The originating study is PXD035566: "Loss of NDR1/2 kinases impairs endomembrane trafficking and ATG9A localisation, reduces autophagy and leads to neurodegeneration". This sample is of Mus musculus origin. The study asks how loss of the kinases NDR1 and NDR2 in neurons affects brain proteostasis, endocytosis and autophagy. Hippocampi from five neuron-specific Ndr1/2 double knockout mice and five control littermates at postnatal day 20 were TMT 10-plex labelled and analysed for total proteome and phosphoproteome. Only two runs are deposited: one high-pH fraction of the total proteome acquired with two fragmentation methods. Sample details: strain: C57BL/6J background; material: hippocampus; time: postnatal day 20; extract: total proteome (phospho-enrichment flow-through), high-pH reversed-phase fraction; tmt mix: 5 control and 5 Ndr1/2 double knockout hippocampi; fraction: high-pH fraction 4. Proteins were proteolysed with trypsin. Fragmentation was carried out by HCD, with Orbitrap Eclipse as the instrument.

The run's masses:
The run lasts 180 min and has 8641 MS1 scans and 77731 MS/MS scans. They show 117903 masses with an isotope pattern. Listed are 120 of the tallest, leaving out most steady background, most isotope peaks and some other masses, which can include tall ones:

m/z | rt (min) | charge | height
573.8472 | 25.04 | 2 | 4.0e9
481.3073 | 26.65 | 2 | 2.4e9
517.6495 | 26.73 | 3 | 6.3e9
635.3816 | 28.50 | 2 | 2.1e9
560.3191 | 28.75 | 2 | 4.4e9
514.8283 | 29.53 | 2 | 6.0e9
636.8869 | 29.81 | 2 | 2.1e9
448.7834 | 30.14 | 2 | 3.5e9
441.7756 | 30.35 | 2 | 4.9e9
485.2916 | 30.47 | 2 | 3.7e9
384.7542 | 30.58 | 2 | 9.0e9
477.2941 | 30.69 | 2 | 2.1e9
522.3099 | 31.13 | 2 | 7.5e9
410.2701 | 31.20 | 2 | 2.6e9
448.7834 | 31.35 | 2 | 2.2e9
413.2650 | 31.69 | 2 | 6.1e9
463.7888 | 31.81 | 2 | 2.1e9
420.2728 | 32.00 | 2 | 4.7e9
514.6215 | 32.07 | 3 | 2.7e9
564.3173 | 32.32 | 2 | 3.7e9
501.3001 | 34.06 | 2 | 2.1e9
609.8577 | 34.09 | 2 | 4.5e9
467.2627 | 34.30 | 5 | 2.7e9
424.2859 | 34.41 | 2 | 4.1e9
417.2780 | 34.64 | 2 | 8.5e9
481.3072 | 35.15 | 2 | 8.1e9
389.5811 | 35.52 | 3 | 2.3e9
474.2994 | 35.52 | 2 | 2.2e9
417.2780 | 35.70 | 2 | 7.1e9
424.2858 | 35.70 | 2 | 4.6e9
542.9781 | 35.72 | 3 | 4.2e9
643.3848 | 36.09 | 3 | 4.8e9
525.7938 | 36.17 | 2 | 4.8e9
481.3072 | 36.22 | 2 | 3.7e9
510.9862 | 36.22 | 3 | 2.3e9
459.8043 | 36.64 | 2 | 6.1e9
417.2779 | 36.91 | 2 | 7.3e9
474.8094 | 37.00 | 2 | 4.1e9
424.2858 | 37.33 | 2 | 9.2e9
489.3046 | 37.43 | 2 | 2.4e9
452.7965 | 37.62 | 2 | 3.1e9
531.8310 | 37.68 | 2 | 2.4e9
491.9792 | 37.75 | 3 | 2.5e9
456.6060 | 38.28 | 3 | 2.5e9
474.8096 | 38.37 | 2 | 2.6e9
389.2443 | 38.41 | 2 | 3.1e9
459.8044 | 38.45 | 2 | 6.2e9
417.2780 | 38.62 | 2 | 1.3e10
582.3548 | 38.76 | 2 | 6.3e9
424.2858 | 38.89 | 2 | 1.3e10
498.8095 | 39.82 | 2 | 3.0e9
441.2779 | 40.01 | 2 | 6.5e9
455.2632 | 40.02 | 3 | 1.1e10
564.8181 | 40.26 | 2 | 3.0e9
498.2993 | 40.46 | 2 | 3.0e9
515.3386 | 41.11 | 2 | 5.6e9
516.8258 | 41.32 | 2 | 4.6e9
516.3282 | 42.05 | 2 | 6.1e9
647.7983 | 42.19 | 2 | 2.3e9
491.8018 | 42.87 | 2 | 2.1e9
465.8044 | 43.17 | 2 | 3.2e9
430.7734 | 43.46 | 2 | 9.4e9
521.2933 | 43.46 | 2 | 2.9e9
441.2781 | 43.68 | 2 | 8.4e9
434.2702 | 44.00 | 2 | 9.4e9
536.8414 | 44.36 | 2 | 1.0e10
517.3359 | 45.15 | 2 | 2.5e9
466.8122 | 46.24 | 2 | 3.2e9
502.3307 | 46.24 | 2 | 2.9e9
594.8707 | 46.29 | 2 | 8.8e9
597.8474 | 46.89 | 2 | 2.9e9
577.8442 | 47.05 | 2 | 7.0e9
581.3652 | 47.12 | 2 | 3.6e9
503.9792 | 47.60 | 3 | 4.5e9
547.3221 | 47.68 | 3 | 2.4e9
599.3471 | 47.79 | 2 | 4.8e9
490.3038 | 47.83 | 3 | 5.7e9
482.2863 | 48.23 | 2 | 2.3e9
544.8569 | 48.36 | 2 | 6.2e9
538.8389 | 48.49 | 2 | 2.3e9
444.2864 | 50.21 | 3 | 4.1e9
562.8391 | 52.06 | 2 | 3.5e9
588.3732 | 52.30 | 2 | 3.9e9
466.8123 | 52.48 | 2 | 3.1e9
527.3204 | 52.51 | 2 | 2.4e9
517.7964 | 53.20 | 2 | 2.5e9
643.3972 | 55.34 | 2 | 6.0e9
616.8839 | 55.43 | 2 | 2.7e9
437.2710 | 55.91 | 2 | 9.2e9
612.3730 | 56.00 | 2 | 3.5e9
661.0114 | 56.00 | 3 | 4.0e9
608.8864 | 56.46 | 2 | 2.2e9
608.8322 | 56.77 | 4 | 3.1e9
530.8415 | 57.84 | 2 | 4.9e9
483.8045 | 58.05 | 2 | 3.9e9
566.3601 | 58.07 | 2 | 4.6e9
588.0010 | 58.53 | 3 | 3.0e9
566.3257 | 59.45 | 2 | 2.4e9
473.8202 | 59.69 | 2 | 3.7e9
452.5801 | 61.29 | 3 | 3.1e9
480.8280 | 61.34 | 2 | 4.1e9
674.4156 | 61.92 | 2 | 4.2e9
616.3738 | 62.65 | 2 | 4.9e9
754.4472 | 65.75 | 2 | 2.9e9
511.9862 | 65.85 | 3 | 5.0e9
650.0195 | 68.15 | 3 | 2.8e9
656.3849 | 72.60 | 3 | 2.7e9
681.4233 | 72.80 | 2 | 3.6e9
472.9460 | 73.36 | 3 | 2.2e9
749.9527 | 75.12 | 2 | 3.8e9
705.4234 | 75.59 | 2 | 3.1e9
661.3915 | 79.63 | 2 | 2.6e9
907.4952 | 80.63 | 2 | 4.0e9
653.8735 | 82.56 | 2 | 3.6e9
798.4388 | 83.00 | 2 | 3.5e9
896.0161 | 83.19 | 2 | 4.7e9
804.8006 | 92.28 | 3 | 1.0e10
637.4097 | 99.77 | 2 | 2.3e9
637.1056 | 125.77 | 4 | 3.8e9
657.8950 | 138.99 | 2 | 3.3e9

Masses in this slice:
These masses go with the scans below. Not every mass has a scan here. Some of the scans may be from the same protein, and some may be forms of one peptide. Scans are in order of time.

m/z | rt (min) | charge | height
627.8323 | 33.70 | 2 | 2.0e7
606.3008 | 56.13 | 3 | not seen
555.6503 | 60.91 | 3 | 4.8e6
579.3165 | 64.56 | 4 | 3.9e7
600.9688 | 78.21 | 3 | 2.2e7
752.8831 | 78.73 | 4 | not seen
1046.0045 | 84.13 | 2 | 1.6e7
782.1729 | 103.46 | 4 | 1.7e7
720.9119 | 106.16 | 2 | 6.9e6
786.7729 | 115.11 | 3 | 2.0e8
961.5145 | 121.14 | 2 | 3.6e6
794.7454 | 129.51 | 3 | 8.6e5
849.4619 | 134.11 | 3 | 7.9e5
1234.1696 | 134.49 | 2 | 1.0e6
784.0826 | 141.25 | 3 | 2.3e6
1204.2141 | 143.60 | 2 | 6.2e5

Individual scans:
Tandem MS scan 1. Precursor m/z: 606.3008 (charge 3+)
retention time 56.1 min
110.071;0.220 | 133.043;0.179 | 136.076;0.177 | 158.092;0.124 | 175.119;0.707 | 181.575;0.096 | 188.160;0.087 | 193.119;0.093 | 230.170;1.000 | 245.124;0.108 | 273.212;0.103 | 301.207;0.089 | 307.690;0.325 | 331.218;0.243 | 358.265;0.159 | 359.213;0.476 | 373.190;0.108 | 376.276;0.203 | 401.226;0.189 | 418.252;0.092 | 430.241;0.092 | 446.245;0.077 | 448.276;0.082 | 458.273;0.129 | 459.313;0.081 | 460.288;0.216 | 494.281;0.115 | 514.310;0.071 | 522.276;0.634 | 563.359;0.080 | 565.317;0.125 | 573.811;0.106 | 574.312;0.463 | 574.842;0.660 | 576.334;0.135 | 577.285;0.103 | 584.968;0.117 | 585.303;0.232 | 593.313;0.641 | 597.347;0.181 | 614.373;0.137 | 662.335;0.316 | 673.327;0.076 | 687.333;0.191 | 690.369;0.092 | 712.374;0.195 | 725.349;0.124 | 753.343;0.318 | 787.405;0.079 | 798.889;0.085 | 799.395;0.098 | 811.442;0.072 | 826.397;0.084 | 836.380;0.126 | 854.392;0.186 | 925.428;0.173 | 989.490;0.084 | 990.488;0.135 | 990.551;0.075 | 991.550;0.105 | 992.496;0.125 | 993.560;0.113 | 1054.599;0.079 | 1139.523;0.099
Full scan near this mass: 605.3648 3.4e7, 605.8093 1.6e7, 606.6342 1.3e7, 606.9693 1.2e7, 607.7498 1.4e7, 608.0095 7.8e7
Fragment ions: {"y1 +R": 175.119, "y2 +R": 331.218, "y3 +S": 418.252, "b1 +[TMT6plex]-E": 359.213, "b2 +Y": 522.276, "b3 +A": 593.313, "b4 +C[Carbamidomethyl]": 753.343, "b5 +T": 854.392, "b6 +A": 925.428, "b8 +VD": 1139.523, "y1-NH3": 158.092, "y3-NH3": 401.226, "y4-NH3": 514.310, "y5-CH4SO": 614.373, "b5-H2O": 836.380, "a2": 494.281, "a3": 565.317, "a4": 725.349, "a5": 826.397, "precursor-CH4SO+++": 584.968, "imm C(cam)": 133.043, "imm Y": 136.076, "whole tag": 230.170, "precursor-CH4SO+++ M+1": 585.303}
Suggested sequence: [TMT6plex]-EYAC[Carbamidomethyl]TAVDM[Oxidation]ISRR
Probability correct: 99%
Alternative assignments: none in contention

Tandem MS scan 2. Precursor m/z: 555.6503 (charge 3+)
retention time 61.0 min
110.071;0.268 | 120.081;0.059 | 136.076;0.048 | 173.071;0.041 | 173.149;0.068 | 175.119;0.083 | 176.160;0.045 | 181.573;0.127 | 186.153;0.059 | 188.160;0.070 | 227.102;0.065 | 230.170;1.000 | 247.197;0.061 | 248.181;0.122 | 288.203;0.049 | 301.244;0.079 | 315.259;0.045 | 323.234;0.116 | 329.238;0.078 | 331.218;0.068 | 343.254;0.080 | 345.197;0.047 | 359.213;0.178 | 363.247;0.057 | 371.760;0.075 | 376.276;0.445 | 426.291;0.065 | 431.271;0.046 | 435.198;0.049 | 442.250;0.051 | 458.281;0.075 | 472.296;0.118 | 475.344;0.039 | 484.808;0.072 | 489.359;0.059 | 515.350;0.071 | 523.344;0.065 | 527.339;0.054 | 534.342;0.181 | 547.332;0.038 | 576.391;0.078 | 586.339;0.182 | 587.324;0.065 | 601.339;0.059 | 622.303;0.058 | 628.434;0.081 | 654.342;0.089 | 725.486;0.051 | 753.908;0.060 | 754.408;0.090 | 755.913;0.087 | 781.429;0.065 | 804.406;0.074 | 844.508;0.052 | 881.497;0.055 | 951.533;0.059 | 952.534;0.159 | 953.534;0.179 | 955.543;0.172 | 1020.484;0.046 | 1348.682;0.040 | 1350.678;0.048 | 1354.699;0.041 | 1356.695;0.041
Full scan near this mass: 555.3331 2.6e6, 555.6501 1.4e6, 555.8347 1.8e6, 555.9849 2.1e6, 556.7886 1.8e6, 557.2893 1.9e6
Fragment ions: {"y1 +K[TMT6plex]": 376.276, "y3++ +LR": 323.234, "y5++ +SE": 431.271, "b1 +[TMT6plex]-E": 359.213, "b2 +L": 472.296, "b3 +N": 586.339, "b4 +W[Dioxidation]": 804.406, "b6 +SE": 1020.484, "y2-NH3": 515.350, "y3-NH3": 628.434, "y5-NH3": 844.508, "a1": 331.218, "whole tag": 230.170}
Suggested sequence: [TMT6plex]-ELNW[Dioxidation]SELRK[TMT6plex]
Probability correct: 90%
Alternative assignments: none in contention

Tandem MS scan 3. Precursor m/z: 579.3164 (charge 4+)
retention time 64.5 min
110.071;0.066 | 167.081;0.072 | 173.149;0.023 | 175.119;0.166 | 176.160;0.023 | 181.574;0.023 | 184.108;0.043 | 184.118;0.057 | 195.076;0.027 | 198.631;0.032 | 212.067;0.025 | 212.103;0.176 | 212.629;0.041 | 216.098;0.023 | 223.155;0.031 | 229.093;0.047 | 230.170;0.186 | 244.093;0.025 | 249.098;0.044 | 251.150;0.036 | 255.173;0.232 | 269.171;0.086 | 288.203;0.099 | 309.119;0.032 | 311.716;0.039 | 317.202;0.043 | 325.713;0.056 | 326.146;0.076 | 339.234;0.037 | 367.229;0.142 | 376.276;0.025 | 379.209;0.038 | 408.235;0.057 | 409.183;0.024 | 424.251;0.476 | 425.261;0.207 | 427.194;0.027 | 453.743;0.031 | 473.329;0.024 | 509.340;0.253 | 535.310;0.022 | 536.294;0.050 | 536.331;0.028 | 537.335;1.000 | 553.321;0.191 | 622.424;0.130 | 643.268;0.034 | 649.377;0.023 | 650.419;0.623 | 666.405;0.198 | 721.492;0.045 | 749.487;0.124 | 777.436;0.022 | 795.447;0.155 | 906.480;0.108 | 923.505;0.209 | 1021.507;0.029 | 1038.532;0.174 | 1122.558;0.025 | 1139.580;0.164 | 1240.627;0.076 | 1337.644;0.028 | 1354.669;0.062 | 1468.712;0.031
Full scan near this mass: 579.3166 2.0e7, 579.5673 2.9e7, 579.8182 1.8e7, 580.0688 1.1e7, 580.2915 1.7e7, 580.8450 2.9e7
Fragment ions: {"y1 +R": 175.119, "y2 +I": 288.203, "y3 +H": 425.261, "y4 +Q": 553.321, "y5 +L": 666.405, "y6 +E": 795.447, "y7 +Q": 923.505, "y8 +D": 1038.532, "y9 +T": 1139.580, "y10 +T": 1240.627, "y11 +N": 1354.669, "y12 +N": 1468.712, "b1 +[TMT6plex]-H": 367.229, "b1++": 184.118, "b2 +G": 424.251, "b2++": 212.629, "b3 +L": 537.335, "b3++": 269.171, "b4 +L": 650.419, "b4++": 325.713, "b5 +V": 749.487, "y3-NH3": 408.235, "y4-H2O": 535.310, "y4-NH3": 536.294, "y5-NH3": 649.377, "y6-H2O": 777.436, "y7-NH3": 906.480, "y7-NH3++": 453.743, "y8-NH3": 1021.507, "y9-NH3": 1122.558, "y11-NH3": 1337.644, "a1": 339.234, "a3": 509.340, "a4": 622.424, "a5": 721.492, "internal-PN-CO": 184.108, "internal-PN": 212.103, "internal-NT": 216.098, "internal-HI-CO": 223.155, "internal-NN": 229.093, "internal-DQ": 244.093, "internal-HI": 251.150, "internal-PNN": 326.146, "internal-LQH": 379.209, "internal-PNNT": 427.194, "internal-PNNTTD": 643.268, "imm H": 110.071, "whole tag": 230.170}
Suggested sequence: [TMT6plex]-HGLLVPNNTTDQELQHIR
Probability correct: 99%
Alternative assignments: none in contention

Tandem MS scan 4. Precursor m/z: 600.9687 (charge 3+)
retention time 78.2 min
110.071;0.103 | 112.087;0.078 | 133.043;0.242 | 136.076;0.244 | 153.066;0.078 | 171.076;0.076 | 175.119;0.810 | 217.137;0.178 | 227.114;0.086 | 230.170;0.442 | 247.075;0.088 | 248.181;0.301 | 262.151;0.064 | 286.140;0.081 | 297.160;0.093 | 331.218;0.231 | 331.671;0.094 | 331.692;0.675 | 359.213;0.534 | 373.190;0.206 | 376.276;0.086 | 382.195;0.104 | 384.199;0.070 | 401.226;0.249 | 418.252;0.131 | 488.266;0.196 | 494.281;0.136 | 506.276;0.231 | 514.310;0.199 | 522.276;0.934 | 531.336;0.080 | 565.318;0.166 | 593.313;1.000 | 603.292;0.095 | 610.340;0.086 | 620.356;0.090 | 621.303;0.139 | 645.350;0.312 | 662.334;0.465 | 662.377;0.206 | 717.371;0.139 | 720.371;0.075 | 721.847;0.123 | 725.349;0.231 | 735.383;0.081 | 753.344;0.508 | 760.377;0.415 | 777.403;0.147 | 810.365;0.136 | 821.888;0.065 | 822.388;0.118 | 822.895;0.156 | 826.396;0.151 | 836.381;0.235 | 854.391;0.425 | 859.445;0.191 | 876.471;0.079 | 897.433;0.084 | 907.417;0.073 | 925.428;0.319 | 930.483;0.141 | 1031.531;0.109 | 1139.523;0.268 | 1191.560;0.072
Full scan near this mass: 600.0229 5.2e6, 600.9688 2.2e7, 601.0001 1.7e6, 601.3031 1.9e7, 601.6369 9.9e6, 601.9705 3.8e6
Relative to scan 1, the neutral mass is about 16.00 Da lighter. The peaks in common include that scan's b3, b4, b5, b6, b8, y1, y2 and y3.
Fragment ions: {"y1 +R": 175.119, "y2 +R": 331.218, "y3 +S": 418.252, "y4 +I": 531.336, "y5 +M": 662.377, "y5++": 331.692, "y6 +D": 777.403, "y7 +V": 876.471, "y12++": 721.847, "b1 +[TMT6plex]-E": 359.213, "b2 +Y": 522.276, "b3 +A": 593.313, "b4 +C[Carbamidomethyl]": 753.344, "b5 +T": 854.391, "b6 +A": 925.428, "b8 +VD": 1139.523, "y3-NH3": 401.226, "y4-NH3": 514.310, "y5-NH3": 645.350, "y6-NH3": 760.377, "y7-NH3": 859.445, "y8-NH3": 930.483, "y9-NH3": 1031.531, "y10-NH3": 1191.560, "b5-H2O": 836.381, "b6-H2O": 907.417, "a2": 494.281, "a3": 565.318, "a4": 725.349, "a5": 826.396, "a6": 897.433, "internal-DM": 247.075, "internal-AVD": 286.140, "internal-MISR": 488.266, "imm R-NH3": 112.087, "imm C(cam)": 133.043, "imm Y": 136.076, "whole tag": 230.170}
Suggested sequence: [TMT6plex]-EYAC[Carbamidomethyl]TAVDMISRR
Probability correct: 99%
Alternative assignments: none in contention

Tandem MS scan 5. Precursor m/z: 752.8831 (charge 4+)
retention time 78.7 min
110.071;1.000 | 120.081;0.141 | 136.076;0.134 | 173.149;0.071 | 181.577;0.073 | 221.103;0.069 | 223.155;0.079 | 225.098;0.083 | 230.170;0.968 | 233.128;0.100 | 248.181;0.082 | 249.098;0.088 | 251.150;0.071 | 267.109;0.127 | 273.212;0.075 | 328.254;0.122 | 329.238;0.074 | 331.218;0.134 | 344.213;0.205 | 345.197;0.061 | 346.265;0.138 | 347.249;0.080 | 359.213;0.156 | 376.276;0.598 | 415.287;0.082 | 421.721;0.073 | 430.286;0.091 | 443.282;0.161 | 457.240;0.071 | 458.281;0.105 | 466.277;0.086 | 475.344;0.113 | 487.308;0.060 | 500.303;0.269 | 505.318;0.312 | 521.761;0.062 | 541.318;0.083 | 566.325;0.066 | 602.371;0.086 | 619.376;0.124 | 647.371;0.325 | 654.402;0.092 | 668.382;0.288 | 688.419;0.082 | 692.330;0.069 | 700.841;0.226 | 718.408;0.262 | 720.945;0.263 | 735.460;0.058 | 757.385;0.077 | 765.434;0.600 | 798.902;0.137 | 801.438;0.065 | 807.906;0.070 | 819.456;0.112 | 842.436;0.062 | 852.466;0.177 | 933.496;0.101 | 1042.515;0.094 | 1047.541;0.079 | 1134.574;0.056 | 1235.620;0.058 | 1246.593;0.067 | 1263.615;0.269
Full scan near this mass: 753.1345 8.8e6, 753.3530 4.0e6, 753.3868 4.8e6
Fragment ions: {"y1 +K[TMT6plex]": 376.276, "y2 +E": 505.318, "y3 +Y": 668.382, "y4 +P": 765.434, "y5 +S": 852.466, "b1 +[TMT6plex]-N": 344.213, "b2 +V": 443.282, "b3 +G": 500.303, "b4 +F": 647.371, "b5 +A": 718.408, "b6 +T": 819.456, "b7 +N": 933.496, "b8 +N": 1047.541, "b9 +S": 1134.574, "b10 +E": 1263.615, "b11++ +H": 700.841, "b12++ +I": 757.385, "b13++ +T": 807.906, "y2-H2O": 487.308, "b6-H2O": 801.438, "b10-NH3": 1246.593, "b11-NH3++": 692.330, "b13-H2O++": 798.902, "a2": 415.287, "a4": 619.376, "a10": 1235.620, "internal-HI-CO": 223.155, "internal-HS": 225.098, "internal-EH-H2O": 249.098, "internal-HI": 251.150, "internal-EH": 267.109, "imm H": 110.071, "imm F": 120.081, "imm Y": 136.076, "whole tag": 230.170}
Suggested sequence: [TMT6plex]-NVGFATNNSEHITYLEHSPYEK[TMT6plex]
Probability correct: 99%
Alternative assignments: none in contention

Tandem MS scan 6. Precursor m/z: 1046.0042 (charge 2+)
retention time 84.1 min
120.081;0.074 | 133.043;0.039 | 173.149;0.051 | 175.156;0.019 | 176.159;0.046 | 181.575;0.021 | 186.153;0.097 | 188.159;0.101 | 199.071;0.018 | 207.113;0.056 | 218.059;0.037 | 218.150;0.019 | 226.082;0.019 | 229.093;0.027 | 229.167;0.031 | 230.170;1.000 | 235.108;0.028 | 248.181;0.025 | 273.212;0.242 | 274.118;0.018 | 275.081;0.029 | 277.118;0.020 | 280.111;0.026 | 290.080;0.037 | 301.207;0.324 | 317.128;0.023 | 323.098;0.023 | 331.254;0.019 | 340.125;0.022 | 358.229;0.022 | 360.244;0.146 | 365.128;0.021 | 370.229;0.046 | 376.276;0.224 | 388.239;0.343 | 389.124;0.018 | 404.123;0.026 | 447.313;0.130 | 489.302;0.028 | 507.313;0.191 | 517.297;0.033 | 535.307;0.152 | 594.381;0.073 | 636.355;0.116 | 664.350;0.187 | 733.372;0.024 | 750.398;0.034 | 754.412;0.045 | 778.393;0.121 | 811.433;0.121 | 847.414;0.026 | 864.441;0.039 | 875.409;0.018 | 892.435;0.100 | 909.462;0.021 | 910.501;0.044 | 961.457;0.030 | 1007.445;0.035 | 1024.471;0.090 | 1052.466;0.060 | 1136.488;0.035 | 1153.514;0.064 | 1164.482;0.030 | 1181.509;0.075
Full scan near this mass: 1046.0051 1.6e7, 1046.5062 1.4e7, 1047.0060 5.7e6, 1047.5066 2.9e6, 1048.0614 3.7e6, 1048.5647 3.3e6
Fragment ions: {"y1 +K[TMT6plex]": 376.276, "y2 +A": 447.313, "y3 +F": 594.381, "y4 +C[Carbamidomethyl]": 754.412, "y5 +G": 811.433, "y6 +V": 910.501, "b1 +[TMT6plex]-A": 301.207, "b2 +S": 388.239, "b3 +F": 535.307, "b4 +E": 664.350, "b5 +N": 778.393, "b6 +N": 892.435, "b7 +C[Carbamidomethyl]": 1052.466, "b8 +E": 1181.509, "b2-H2O": 370.229, "b3-H2O": 517.297, "b6-NH3": 875.409, "b8-NH3": 1164.482, "a1": 273.212, "a2": 360.244, "a3": 507.313, "a4": 636.355, "a5": 750.398, "a6": 864.441, "a7": 1024.471, "a8": 1153.514, "internal-SF-CO": 207.113, "internal-GC[Carbamidomethyl]": 218.059, "internal-NN": 229.093, "internal-SF": 235.108, "internal-NC[Carbamidomethyl]": 275.081, "internal-FE": 277.118, "internal-C[Carbamidomethyl]E": 290.080, "internal-VGC[Carbamidomethyl]": 317.128, "internal-GC[Carbamidomethyl]F": 365.128, "internal-NNC[Carbamidomethyl]": 389.124, "internal-NC[Carbamidomethyl]E": 404.123, "imm F": 120.081, "imm C(cam)": 133.043, "whole tag": 230.170}
Suggested sequence: [TMT6plex]-ASFENNC[Carbamidomethyl]EVGC[Carbamidomethyl]FAK[TMT6plex]
Probability correct: 99%
Alternative assignments: none in contention

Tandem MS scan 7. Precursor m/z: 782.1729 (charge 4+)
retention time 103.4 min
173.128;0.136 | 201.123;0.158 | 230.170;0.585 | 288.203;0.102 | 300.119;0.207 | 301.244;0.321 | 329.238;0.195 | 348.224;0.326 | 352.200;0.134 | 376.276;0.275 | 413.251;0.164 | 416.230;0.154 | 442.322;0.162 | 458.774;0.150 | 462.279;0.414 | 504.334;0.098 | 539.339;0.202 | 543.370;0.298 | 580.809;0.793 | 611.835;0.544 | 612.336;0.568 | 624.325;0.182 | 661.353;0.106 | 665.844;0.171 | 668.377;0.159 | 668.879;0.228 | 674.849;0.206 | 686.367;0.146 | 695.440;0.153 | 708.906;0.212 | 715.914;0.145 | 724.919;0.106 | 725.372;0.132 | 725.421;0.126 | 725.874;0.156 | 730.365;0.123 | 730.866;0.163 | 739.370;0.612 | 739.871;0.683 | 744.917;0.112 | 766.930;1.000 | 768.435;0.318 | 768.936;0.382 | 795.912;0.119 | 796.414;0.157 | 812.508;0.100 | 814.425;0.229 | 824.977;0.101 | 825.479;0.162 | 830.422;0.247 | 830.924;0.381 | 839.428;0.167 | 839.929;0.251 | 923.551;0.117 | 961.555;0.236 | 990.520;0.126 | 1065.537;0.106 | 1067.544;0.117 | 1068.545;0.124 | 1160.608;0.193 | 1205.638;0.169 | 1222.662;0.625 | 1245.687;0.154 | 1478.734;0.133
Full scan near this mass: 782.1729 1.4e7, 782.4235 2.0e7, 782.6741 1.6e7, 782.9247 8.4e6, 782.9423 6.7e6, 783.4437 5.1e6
Fragment ions: {"y1 +K[TMT6plex]": 376.276, "y2 +Y": 539.339, "y3 +R": 695.440, "y3++": 348.224, "y5 +ID": 923.551, "y5++": 462.279, "y8 +PSD": 1222.662, "y8++": 611.835, "y9++ +L": 668.377, "y10++ +L": 724.919, "y11++ +S": 768.435, "y12++ +I": 824.977, "b4++": 352.200, "b5++ +Q": 416.230, "b8 +LTD": 1160.608, "b8++": 580.809, "b9++ +S": 624.325, "b10++ +T": 674.849, "b11++ +E": 739.370, "b12++ +I": 795.912, "b13++ +S": 839.428, "y8-NH3": 1205.638, "y10-H2O++": 715.914, "b4-NH3": 686.367, "b5-NH3": 814.425, "b10-H2O++": 665.844, "b11-H2O++": 730.365, "b13-H2O++": 830.422, "internal-IS-CO": 173.128, "internal-IS": 201.123, "internal-PSD": 300.119, "whole tag": 230.170, "y8++ M+1": 612.336, "y9++ M+1": 668.879, "y10++ M+1": 725.421, "b11-H2O++ M+1": 730.866, "b11++ M+1": 739.871, "y11++ M+1": 768.936, "b12++ M+1": 796.414, "y12++ M+1": 825.479, "b13-H2O++ M+1": 830.924, "b13++ M+1": 839.929}
Suggested sequence: [TMT6plex]-SRTEQLTDSTEISLLPSDIDRYK[TMT6plex]
Probability correct: 99%
Alternative assignments: none in contention

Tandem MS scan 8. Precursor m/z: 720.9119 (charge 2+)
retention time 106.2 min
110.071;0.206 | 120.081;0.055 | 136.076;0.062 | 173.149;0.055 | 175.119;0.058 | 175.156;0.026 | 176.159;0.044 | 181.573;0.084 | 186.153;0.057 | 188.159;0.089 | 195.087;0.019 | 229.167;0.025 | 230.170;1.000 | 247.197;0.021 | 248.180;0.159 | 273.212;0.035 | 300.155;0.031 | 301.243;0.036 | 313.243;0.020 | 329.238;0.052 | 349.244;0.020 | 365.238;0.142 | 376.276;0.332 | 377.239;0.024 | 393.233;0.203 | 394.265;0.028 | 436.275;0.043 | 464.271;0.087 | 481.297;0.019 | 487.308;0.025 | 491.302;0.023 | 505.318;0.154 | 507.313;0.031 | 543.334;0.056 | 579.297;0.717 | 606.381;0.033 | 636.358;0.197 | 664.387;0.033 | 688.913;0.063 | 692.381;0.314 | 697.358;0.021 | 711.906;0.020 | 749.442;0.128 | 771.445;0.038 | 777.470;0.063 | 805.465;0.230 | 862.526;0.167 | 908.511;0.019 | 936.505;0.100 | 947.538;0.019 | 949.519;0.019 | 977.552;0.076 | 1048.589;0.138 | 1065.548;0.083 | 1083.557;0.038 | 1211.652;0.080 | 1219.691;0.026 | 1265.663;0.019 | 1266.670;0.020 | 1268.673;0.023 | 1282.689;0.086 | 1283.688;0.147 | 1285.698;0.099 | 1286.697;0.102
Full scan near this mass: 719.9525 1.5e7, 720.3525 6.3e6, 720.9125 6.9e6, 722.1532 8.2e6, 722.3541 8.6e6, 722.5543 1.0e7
Fragment ions: {"y1 +K[TMT6plex]": 376.276, "y2 +E": 505.318, "y3 +M": 636.358, "y4 +L": 749.442, "y5 +L": 862.526, "y6 +D": 977.552, "y7 +A": 1048.589, "b1 +[TMT6plex]-Y": 393.233, "b2 +A": 464.271, "b3 +D": 579.297, "b4 +L": 692.381, "b5 +L": 805.465, "b6 +M": 936.505, "b7 +E": 1065.548, "y2-H2O": 487.308, "a1": 365.238, "a2": 436.275, "a4": 664.387, "a5": 777.470, "a6": 908.511, "precursor-H2O++": 711.906, "internal-ADL": 300.155, "imm Y": 136.076, "whole tag": 230.170}
Suggested sequence: [TMT6plex]-YADLLMEK[TMT6plex]
Probability correct: 99%
Alternative assignments: none in contention

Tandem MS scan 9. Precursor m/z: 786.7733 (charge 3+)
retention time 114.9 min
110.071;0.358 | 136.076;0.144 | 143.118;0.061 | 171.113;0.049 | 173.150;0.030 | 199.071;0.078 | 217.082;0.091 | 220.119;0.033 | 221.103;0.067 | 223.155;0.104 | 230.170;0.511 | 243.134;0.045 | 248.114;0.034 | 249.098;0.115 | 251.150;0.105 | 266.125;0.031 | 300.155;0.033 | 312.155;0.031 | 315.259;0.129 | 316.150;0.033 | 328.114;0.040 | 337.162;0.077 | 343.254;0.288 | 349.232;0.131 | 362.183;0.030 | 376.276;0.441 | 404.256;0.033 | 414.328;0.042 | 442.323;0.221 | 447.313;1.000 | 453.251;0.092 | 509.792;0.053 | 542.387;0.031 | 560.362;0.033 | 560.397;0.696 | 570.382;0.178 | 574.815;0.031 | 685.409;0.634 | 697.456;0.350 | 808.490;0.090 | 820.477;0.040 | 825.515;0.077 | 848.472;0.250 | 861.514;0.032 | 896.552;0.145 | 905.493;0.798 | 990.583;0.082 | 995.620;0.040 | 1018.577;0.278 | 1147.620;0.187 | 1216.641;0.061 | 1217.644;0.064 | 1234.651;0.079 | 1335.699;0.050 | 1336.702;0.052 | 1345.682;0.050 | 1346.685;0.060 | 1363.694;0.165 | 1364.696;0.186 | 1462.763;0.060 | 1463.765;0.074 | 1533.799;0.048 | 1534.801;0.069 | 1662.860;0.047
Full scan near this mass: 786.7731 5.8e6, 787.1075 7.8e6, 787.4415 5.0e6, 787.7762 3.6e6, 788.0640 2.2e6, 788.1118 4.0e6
Fragment ions: {"y1 +K[TMT6plex]": 376.276, "y2 +A": 447.313, "y3 +L": 560.397, "y4 +H": 697.456, "y4++": 349.232, "y5 +Q": 825.515, "y6 +A": 896.552, "y7 +V": 995.620, "b1 +[TMT6plex]-L": 343.254, "b2 +V": 442.323, "b3 +Q": 570.382, "b4 +D": 685.409, "b5 +Y": 848.472, "b6 +G": 905.493, "b7 +L": 1018.577, "b8 +E": 1147.620, "b9 +S": 1234.651, "b10 +E": 1363.694, "b11 +V": 1462.763, "b12 +A": 1533.799, "y5-NH3": 808.490, "b9-H2O": 1216.641, "b10-H2O": 1345.682, "a1": 315.259, "a2": 414.328, "a3": 542.387, "a5": 820.477, "a7": 990.583, "a10": 1335.699, "internal-GL-CO": 143.118, "internal-GL": 171.113, "internal-ES-H2O": 199.071, "internal-ES": 217.082, "internal-HL-CO": 223.155, "internal-LE": 243.134, "internal-HL": 251.150, "internal-QH": 266.125, "internal-GLE": 300.155, "internal-SEV": 316.150, "internal-AQH": 337.162, "imm H": 110.071, "imm Y": 136.076, "whole tag": 230.170, "b9-H2O M+1": 1217.644, "a10 M+1": 1336.702, "b10-H2O M+1": 1346.685, "b10 M+1": 1364.696, "b11 M+1": 1463.765, "b12 M+1": 1534.801}
Suggested sequence: [TMT6plex]-LVQDYGLESEVAQHLAK[TMT6plex]
Probability correct: 99%
Alternative assignments: none in contention

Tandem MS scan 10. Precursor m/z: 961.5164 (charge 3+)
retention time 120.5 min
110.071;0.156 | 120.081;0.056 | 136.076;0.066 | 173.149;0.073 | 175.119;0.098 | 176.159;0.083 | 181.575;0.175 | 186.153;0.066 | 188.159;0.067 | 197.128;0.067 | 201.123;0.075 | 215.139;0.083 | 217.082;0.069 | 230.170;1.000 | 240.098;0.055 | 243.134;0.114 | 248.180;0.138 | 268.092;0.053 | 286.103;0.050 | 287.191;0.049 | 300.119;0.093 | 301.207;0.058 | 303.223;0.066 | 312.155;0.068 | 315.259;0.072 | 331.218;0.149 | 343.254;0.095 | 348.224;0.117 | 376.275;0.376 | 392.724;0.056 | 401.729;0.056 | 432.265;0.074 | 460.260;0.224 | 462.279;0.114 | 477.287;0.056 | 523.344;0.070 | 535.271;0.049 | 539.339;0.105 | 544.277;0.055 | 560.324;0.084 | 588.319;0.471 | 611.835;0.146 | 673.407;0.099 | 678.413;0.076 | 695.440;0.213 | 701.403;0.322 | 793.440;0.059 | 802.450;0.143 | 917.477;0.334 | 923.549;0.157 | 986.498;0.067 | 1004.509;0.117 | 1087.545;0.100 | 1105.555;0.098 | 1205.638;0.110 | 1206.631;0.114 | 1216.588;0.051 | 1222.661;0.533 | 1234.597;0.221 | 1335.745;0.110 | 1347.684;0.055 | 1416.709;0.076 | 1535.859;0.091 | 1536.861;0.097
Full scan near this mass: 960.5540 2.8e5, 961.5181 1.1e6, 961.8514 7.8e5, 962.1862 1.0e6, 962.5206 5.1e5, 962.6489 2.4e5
Relative to scan 7, this peptide measures about 243.14 Da lighter. Recurring here: scan 7's y1, y2, y3, y3++, y5, y5++, y8 and y8++. Shifted by that mass: scan 7's b8 to 917.477 (b6 here).
Fragment ions: {"y1 +K[TMT6plex]": 376.275, "y2 +Y": 539.339, "y3 +R": 695.440, "y3++": 348.224, "y5 +ID": 923.549, "y5++": 462.279, "y8 +PSD": 1222.661, "y8++": 611.835, "y9 +L": 1335.745, "y11 +SL": 1535.859, "b1 +[TMT6plex]-T": 331.218, "b2 +E": 460.260, "b3 +Q": 588.319, "b4 +L": 701.403, "b5 +T": 802.450, "b6 +D": 917.477, "b7 +S": 1004.509, "b8 +T": 1105.555, "b9 +E": 1234.597, "b10 +I": 1347.684, "y3-NH3": 678.413, "y4-NH3": 793.440, "y8-NH3": 1205.638, "b7-H2O": 986.498, "b8-H2O": 1087.545, "b9-H2O": 1216.588, "b11-H2O": 1416.709, "a1": 303.223, "a2": 432.265, "a3": 560.324, "a4": 673.407, "internal-LT-H2O": 197.128, "internal-IS": 201.123, "internal-LT": 215.139, "internal-TD": 217.082, "internal-EI": 243.134, "internal-PSD": 300.119, "imm Y": 136.076, "whole tag": 230.170, "y8-NH3 M+1": 1206.631, "y11 M+1": 1536.861}
Suggested sequence: [TMT6plex]-TEQLTDSTEISLLPSDIDRYK[TMT6plex]
Probability correct: 99%
Alternative assignments: none in contention

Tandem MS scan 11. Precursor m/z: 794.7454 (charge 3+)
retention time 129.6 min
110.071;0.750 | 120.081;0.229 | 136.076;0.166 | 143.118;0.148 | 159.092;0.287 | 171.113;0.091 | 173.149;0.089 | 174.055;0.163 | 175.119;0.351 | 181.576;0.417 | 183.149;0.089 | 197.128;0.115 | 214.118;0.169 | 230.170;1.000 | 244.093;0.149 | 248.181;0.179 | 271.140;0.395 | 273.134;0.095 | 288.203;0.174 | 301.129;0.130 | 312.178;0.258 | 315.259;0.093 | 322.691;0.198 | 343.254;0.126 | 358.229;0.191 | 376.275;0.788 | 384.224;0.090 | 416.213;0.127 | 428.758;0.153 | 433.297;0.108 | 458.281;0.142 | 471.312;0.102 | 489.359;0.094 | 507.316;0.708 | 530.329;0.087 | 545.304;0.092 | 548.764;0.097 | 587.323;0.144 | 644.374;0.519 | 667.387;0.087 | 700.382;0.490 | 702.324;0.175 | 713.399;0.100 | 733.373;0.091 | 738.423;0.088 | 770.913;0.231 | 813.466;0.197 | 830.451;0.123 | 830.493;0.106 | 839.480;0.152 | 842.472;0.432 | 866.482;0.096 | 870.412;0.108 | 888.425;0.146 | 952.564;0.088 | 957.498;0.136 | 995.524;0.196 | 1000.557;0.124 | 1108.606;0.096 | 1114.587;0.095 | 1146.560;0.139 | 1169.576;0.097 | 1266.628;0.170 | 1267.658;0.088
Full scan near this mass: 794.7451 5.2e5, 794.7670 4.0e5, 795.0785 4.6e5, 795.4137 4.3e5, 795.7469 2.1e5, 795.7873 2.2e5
Fragment ions: {"y1 +R": 175.119, "y2 +L": 288.203, "y4 +LE": 530.329, "y5 +H": 667.387, "y6 +A": 738.423, "y7 +Q": 866.482, "y8 +E": 995.524, "y9 +I": 1108.606, "b1 +[TMT6plex]-Q": 358.229, "b2 +L": 471.312, "b4 +ND": 700.382, "b5 +L": 813.466, "b7 +W[Dioxidation]D": 1146.560, "imm H": 110.071, "imm W": 159.092, "whole tag": 230.170}
Suggested sequence: [TMT6plex]-QLNDLW[Dioxidation]DQIEQAHLELR
Probability correct: 85%
Alternative assignments: none in contention

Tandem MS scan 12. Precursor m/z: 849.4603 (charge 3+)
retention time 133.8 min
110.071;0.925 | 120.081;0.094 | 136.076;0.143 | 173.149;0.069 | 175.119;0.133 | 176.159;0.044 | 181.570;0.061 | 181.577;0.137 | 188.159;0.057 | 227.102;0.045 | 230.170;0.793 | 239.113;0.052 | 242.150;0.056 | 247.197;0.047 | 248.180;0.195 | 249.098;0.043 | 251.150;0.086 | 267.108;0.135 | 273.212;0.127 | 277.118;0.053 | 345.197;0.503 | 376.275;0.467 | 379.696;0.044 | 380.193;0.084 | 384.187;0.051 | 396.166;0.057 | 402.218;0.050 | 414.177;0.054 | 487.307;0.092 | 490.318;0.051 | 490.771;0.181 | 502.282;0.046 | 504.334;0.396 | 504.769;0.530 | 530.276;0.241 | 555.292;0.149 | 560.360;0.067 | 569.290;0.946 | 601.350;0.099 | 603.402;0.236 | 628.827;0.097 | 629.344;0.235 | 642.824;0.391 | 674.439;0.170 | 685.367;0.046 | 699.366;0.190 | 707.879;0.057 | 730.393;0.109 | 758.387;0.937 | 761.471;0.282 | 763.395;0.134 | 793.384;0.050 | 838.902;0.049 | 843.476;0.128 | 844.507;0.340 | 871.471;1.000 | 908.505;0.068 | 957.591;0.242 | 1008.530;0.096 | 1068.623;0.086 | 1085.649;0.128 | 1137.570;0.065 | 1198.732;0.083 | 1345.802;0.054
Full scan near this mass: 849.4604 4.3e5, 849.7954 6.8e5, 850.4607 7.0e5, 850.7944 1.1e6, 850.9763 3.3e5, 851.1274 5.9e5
Fragment ions: {"y1 +K[TMT6plex]": 376.275, "y2 +Q": 504.334, "y3 +V": 603.402, "y4 +A": 674.439, "y5 +S": 761.471, "y6 +M[Oxidation]": 908.505, "b1 +[TMT6plex]-N[Deamidated]": 345.197, "b2 +G": 402.218, "b3 +Q": 530.276, "b4 +V": 629.344, "b5 +E": 758.387, "b6 +L": 871.471, "b7 +H": 1008.530, "b7++": 504.769, "b8 +E": 1137.570, "b8++": 569.290, "b9++ +F": 642.824, "b10++ +L": 699.366, "b11++ +Q": 763.395, "y2-NH3": 487.307, "y6-CH4SO": 844.507, "y7-CH4SO": 957.591, "y8-CH4SO": 1085.649, "y9-CH4SO": 1198.732, "y10-CH4SO": 1345.802, "a3": 502.282, "a4": 601.350, "a5": 730.393, "a6": 843.476, "internal-HE-CO": 239.113, "internal-LQ": 242.150, "internal-HE-H2O": 249.098, "internal-LH": 251.150, "internal-HE": 267.108, "internal-EF": 277.118, "internal-ELH": 380.193, "internal-HEF-H2O": 396.166, "internal-HEF": 414.177, "imm H": 110.071, "imm F": 120.081, "whole tag": 230.170}
Suggested sequence: [TMT6plex]-N[Deamidated]GQVELHEFLQLM[Oxidation]SAVQK[TMT6plex]
Probability correct: 99%
Alternative assignments: none in contention

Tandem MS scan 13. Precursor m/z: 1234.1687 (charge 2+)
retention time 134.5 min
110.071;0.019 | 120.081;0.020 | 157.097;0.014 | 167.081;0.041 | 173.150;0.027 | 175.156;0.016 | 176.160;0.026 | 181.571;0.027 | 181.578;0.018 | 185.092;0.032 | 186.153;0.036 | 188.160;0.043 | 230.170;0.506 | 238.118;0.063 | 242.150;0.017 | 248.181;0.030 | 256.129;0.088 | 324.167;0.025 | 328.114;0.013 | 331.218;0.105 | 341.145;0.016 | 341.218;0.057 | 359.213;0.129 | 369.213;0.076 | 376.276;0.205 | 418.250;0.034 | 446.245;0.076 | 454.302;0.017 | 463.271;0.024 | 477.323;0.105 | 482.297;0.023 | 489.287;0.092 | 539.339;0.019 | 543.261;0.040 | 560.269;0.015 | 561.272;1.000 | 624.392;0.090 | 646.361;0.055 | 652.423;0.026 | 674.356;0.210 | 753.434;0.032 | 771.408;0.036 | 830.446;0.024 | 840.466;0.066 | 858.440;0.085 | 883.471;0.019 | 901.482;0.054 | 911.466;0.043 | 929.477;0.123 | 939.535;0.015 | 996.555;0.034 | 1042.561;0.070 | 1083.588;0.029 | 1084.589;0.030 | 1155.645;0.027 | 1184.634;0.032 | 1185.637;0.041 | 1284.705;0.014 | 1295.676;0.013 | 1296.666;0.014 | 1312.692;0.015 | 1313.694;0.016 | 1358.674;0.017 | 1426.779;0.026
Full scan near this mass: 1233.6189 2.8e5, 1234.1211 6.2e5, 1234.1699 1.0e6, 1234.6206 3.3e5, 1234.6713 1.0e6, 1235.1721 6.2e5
Fragment ions: {"y1 +K[TMT6plex]": 376.276, "y2 +T": 477.323, "y3 +F": 624.392, "y4 +E": 753.434, "y5 +S": 840.466, "y6 +V": 939.535, "y7 +G": 996.555, "y8 +S": 1083.588, "y9 +T": 1184.634, "y10 +Q": 1312.692, "b1 +[TMT6plex]-E": 359.213, "b2 +S": 446.245, "b3 +D": 561.272, "b4 +L": 674.356, "b5 +P": 771.408, "b6 +S": 858.440, "b7 +A": 929.477, "b8 +I": 1042.561, "b9 +L": 1155.645, "y10-NH3": 1295.676, "b3-H2O": 543.261, "b7-H2O": 911.466, "a1": 331.218, "a2": 418.250, "a4": 646.361, "a6": 830.446, "a7": 901.482, "internal-GV": 157.097, "internal-PS-H2O": 167.081, "internal-PS": 185.092, "internal-PSA-H2O": 238.118, "internal-LQ": 242.150, "internal-PSA": 256.129, "internal-LPSA": 369.213, "internal-PSAIL": 482.297, "imm F": 120.081, "whole tag": 230.170, "y8 M+1": 1084.589, "y9 M+1": 1185.637, "y10 M+1": 1313.694}
Suggested sequence: [TMT6plex]-ESDLPSAILQTSGVSEFTK[TMT6plex]
Probability correct: 99%
Alternative assignments: none in contention

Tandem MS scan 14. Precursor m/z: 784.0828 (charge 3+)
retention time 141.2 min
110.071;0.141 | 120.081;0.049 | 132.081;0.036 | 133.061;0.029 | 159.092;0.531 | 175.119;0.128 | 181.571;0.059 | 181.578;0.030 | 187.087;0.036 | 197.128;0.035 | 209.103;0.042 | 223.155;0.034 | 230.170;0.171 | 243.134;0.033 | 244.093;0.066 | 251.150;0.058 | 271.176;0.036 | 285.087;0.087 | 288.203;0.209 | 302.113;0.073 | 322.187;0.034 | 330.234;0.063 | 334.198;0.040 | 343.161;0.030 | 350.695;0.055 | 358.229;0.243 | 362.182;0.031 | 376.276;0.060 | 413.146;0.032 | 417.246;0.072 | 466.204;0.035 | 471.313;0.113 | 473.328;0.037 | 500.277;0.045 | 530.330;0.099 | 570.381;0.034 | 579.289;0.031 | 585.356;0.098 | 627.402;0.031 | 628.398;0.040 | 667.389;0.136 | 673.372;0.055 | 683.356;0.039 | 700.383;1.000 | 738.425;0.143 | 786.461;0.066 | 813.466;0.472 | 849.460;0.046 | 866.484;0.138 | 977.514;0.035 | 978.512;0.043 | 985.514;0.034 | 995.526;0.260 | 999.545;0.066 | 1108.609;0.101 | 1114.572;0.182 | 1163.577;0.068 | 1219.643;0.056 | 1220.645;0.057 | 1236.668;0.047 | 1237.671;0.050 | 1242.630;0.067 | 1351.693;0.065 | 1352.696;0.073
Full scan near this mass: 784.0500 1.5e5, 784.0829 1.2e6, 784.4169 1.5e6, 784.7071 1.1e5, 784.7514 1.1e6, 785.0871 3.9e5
Relative to scan 11, the neutral mass is about 31.99 Da lighter. Shared peaks include that scan's y1, y2, y4, y5, y6, y7, y8 and y9. Shifted by that mass: scan 11's b7 to 1114.572.
Fragment ions: {"y1 +R": 175.119, "y2 +L": 288.203, "y3 +E": 417.246, "y4 +L": 530.330, "y5 +H": 667.389, "y5++": 334.198, "y6 +A": 738.425, "y7 +Q": 866.484, "y8 +E": 995.526, "y9 +I": 1108.609, "y10 +Q": 1236.668, "y11 +D": 1351.693, "b1 +[TMT6plex]-Q": 358.229, "b2 +L": 471.313, "b3 +N": 585.356, "b4 +D": 700.383, "b5 +L": 813.466, "b6 +W": 999.545, "b7 +D": 1114.572, "b8 +Q": 1242.630, "y2-NH3": 271.176, "y7-NH3": 849.460, "y8-H2O": 977.514, "y10-NH3": 1219.643, "b4-NH3": 683.356, "a1": 330.234, "internal-AH": 209.103, "internal-HL-CO": 223.155, "internal-IE": 243.134, "internal-DQ": 244.093, "internal-HL": 251.150, "internal-WD": 302.113, "internal-AHL": 322.187, "internal-LND": 343.161, "internal-EQAH": 466.204, "imm H": 110.071, "imm W": 159.092, "whole tag": 230.170, "y8-H2O M+1": 978.512, "y10-NH3 M+1": 1220.645, "y10 M+1": 1237.671, "y11 M+1": 1352.696}
Suggested sequence: [TMT6plex]-QLNDLWDQIEQAHLELR
Probability correct: 99%
Alternative assignments: none in contention

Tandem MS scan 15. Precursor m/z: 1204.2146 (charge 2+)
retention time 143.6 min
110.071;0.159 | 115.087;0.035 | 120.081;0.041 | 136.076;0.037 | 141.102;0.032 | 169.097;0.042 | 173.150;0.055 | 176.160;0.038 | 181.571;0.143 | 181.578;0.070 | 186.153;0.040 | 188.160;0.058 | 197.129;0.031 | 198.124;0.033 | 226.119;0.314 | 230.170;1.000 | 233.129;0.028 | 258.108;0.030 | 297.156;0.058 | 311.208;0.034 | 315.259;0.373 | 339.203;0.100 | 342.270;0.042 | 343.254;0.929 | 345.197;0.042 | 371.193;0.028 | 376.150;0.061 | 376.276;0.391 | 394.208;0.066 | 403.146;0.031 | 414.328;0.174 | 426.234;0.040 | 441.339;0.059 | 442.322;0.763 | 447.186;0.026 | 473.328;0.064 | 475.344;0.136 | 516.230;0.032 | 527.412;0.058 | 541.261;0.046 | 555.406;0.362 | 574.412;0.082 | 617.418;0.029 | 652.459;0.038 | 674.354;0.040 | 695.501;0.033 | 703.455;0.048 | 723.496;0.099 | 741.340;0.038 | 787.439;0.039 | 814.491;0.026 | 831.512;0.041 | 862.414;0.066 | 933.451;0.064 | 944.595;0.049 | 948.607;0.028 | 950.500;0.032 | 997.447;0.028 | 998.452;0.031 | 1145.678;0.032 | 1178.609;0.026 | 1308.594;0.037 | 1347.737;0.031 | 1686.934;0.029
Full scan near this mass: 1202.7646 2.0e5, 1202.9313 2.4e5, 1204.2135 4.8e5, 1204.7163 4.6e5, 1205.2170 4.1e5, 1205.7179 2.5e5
Fragment ions: {"y1 +K[TMT6plex]": 376.276, "y2 +V": 475.344, "y3 +V": 574.412, "y4 +E": 703.455, "y5 +Q": 831.512, "y6 +L": 944.595, "b1 +[TMT6plex]-L": 343.254, "b2 +V": 442.322, "b3 +L": 555.406, "b4 +P": 652.459, "b5 +A": 723.496, "b7 +PQ": 948.607, "y5-NH3": 814.491, "a1": 315.259, "a2": 414.328, "a3": 527.412, "a5": 695.501, "internal-PA-CO": 141.102, "internal-PA": 169.097, "internal-PQ-CO": 198.124, "internal-PQ": 226.119, "internal-QE": 258.108, "internal-APQ": 297.156, "internal-PQI": 339.203, "internal-ELQ": 371.193, "internal-PAPQ": 394.208, "internal-SDAE": 403.146, "internal-PQIS": 426.234, "internal-PQISD": 541.261, "whole tag": 230.170}
Suggested sequence: [TMT6plex]-LVLPAPQISDAELQEVVK[TMT6plex]
Probability correct: 99%
Alternative assignments: none in contention

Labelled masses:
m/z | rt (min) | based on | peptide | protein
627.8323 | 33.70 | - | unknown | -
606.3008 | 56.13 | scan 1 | [TMT6plex]-EYAC[Carbamidomethyl]TAVDM[Oxidation]ISRR | Gpd2
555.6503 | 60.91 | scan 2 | [TMT6plex]-ELNW[Dioxidation]SELRK[TMT6plex] | Gpd2
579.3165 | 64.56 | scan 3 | [TMT6plex]-HGLLVPNNTTDQELQHIR | Eif6
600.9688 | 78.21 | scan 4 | [TMT6plex]-EYAC[Carbamidomethyl]TAVDMISRR | Gpd2
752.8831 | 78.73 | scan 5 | [TMT6plex]-NVGFATNNSEHITYLEHSPYEK[TMT6plex] | Cdc5l
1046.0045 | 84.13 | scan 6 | [TMT6plex]-ASFENNC[Carbamidomethyl]EVGC[Carbamidomethyl]FAK[TMT6plex] | Eif6
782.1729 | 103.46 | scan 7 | [TMT6plex]-SRTEQLTDSTEISLLPSDIDRYK[TMT6plex] | Gpd2
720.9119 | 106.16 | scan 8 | [TMT6plex]-YADLLMEK[TMT6plex] | Cdc5l
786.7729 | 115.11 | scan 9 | [TMT6plex]-LVQDYGLESEVAQHLAK[TMT6plex] | Gpd2
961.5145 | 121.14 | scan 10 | [TMT6plex]-TEQLTDSTEISLLPSDIDRYK[TMT6plex] | Gpd2
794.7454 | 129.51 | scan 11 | [TMT6plex]-QLNDLW[Dioxidation]DQIEQAHLELR | Cdc5l
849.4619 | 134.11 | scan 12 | [TMT6plex]-N[Deamidated]GQVELHEFLQLM[Oxidation]SAVQK[TMT6plex] | Gpd2
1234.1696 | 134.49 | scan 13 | [TMT6plex]-ESDLPSAILQTSGVSEFTK[TMT6plex] | Cdc5l
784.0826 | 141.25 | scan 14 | [TMT6plex]-QLNDLWDQIEQAHLELR | Cdc5l
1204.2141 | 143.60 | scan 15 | [TMT6plex]-LVLPAPQISDAELQEVVK[TMT6plex] | Cdc5l

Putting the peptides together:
- Scans 1, 2, 4, 7, 9, 10 and 12: 6 peptides of Glycerol-3-phosphate dehydrogenase, mitochondrial (Gpd2, Q64521). These scans cover residues 483-499, 543-555, 580-588, 607-629 and 676-693 of its 727 residues.
- Scans 3 and 6: 2 peptides of Eukaryotic translation initiation factor 6 (Eif6, O55135). These scans cover residues 5-18 and 68-85 of its 245 residues.
- Scans 5, 8, 11, 13, 14 and 15: 5 peptides of Cell division cycle 5-like protein (Cdc5l, Q6A068). These scans cover residues 272-290, 295-312, 602-623, 734-750 and 788-795 of its 802 residues.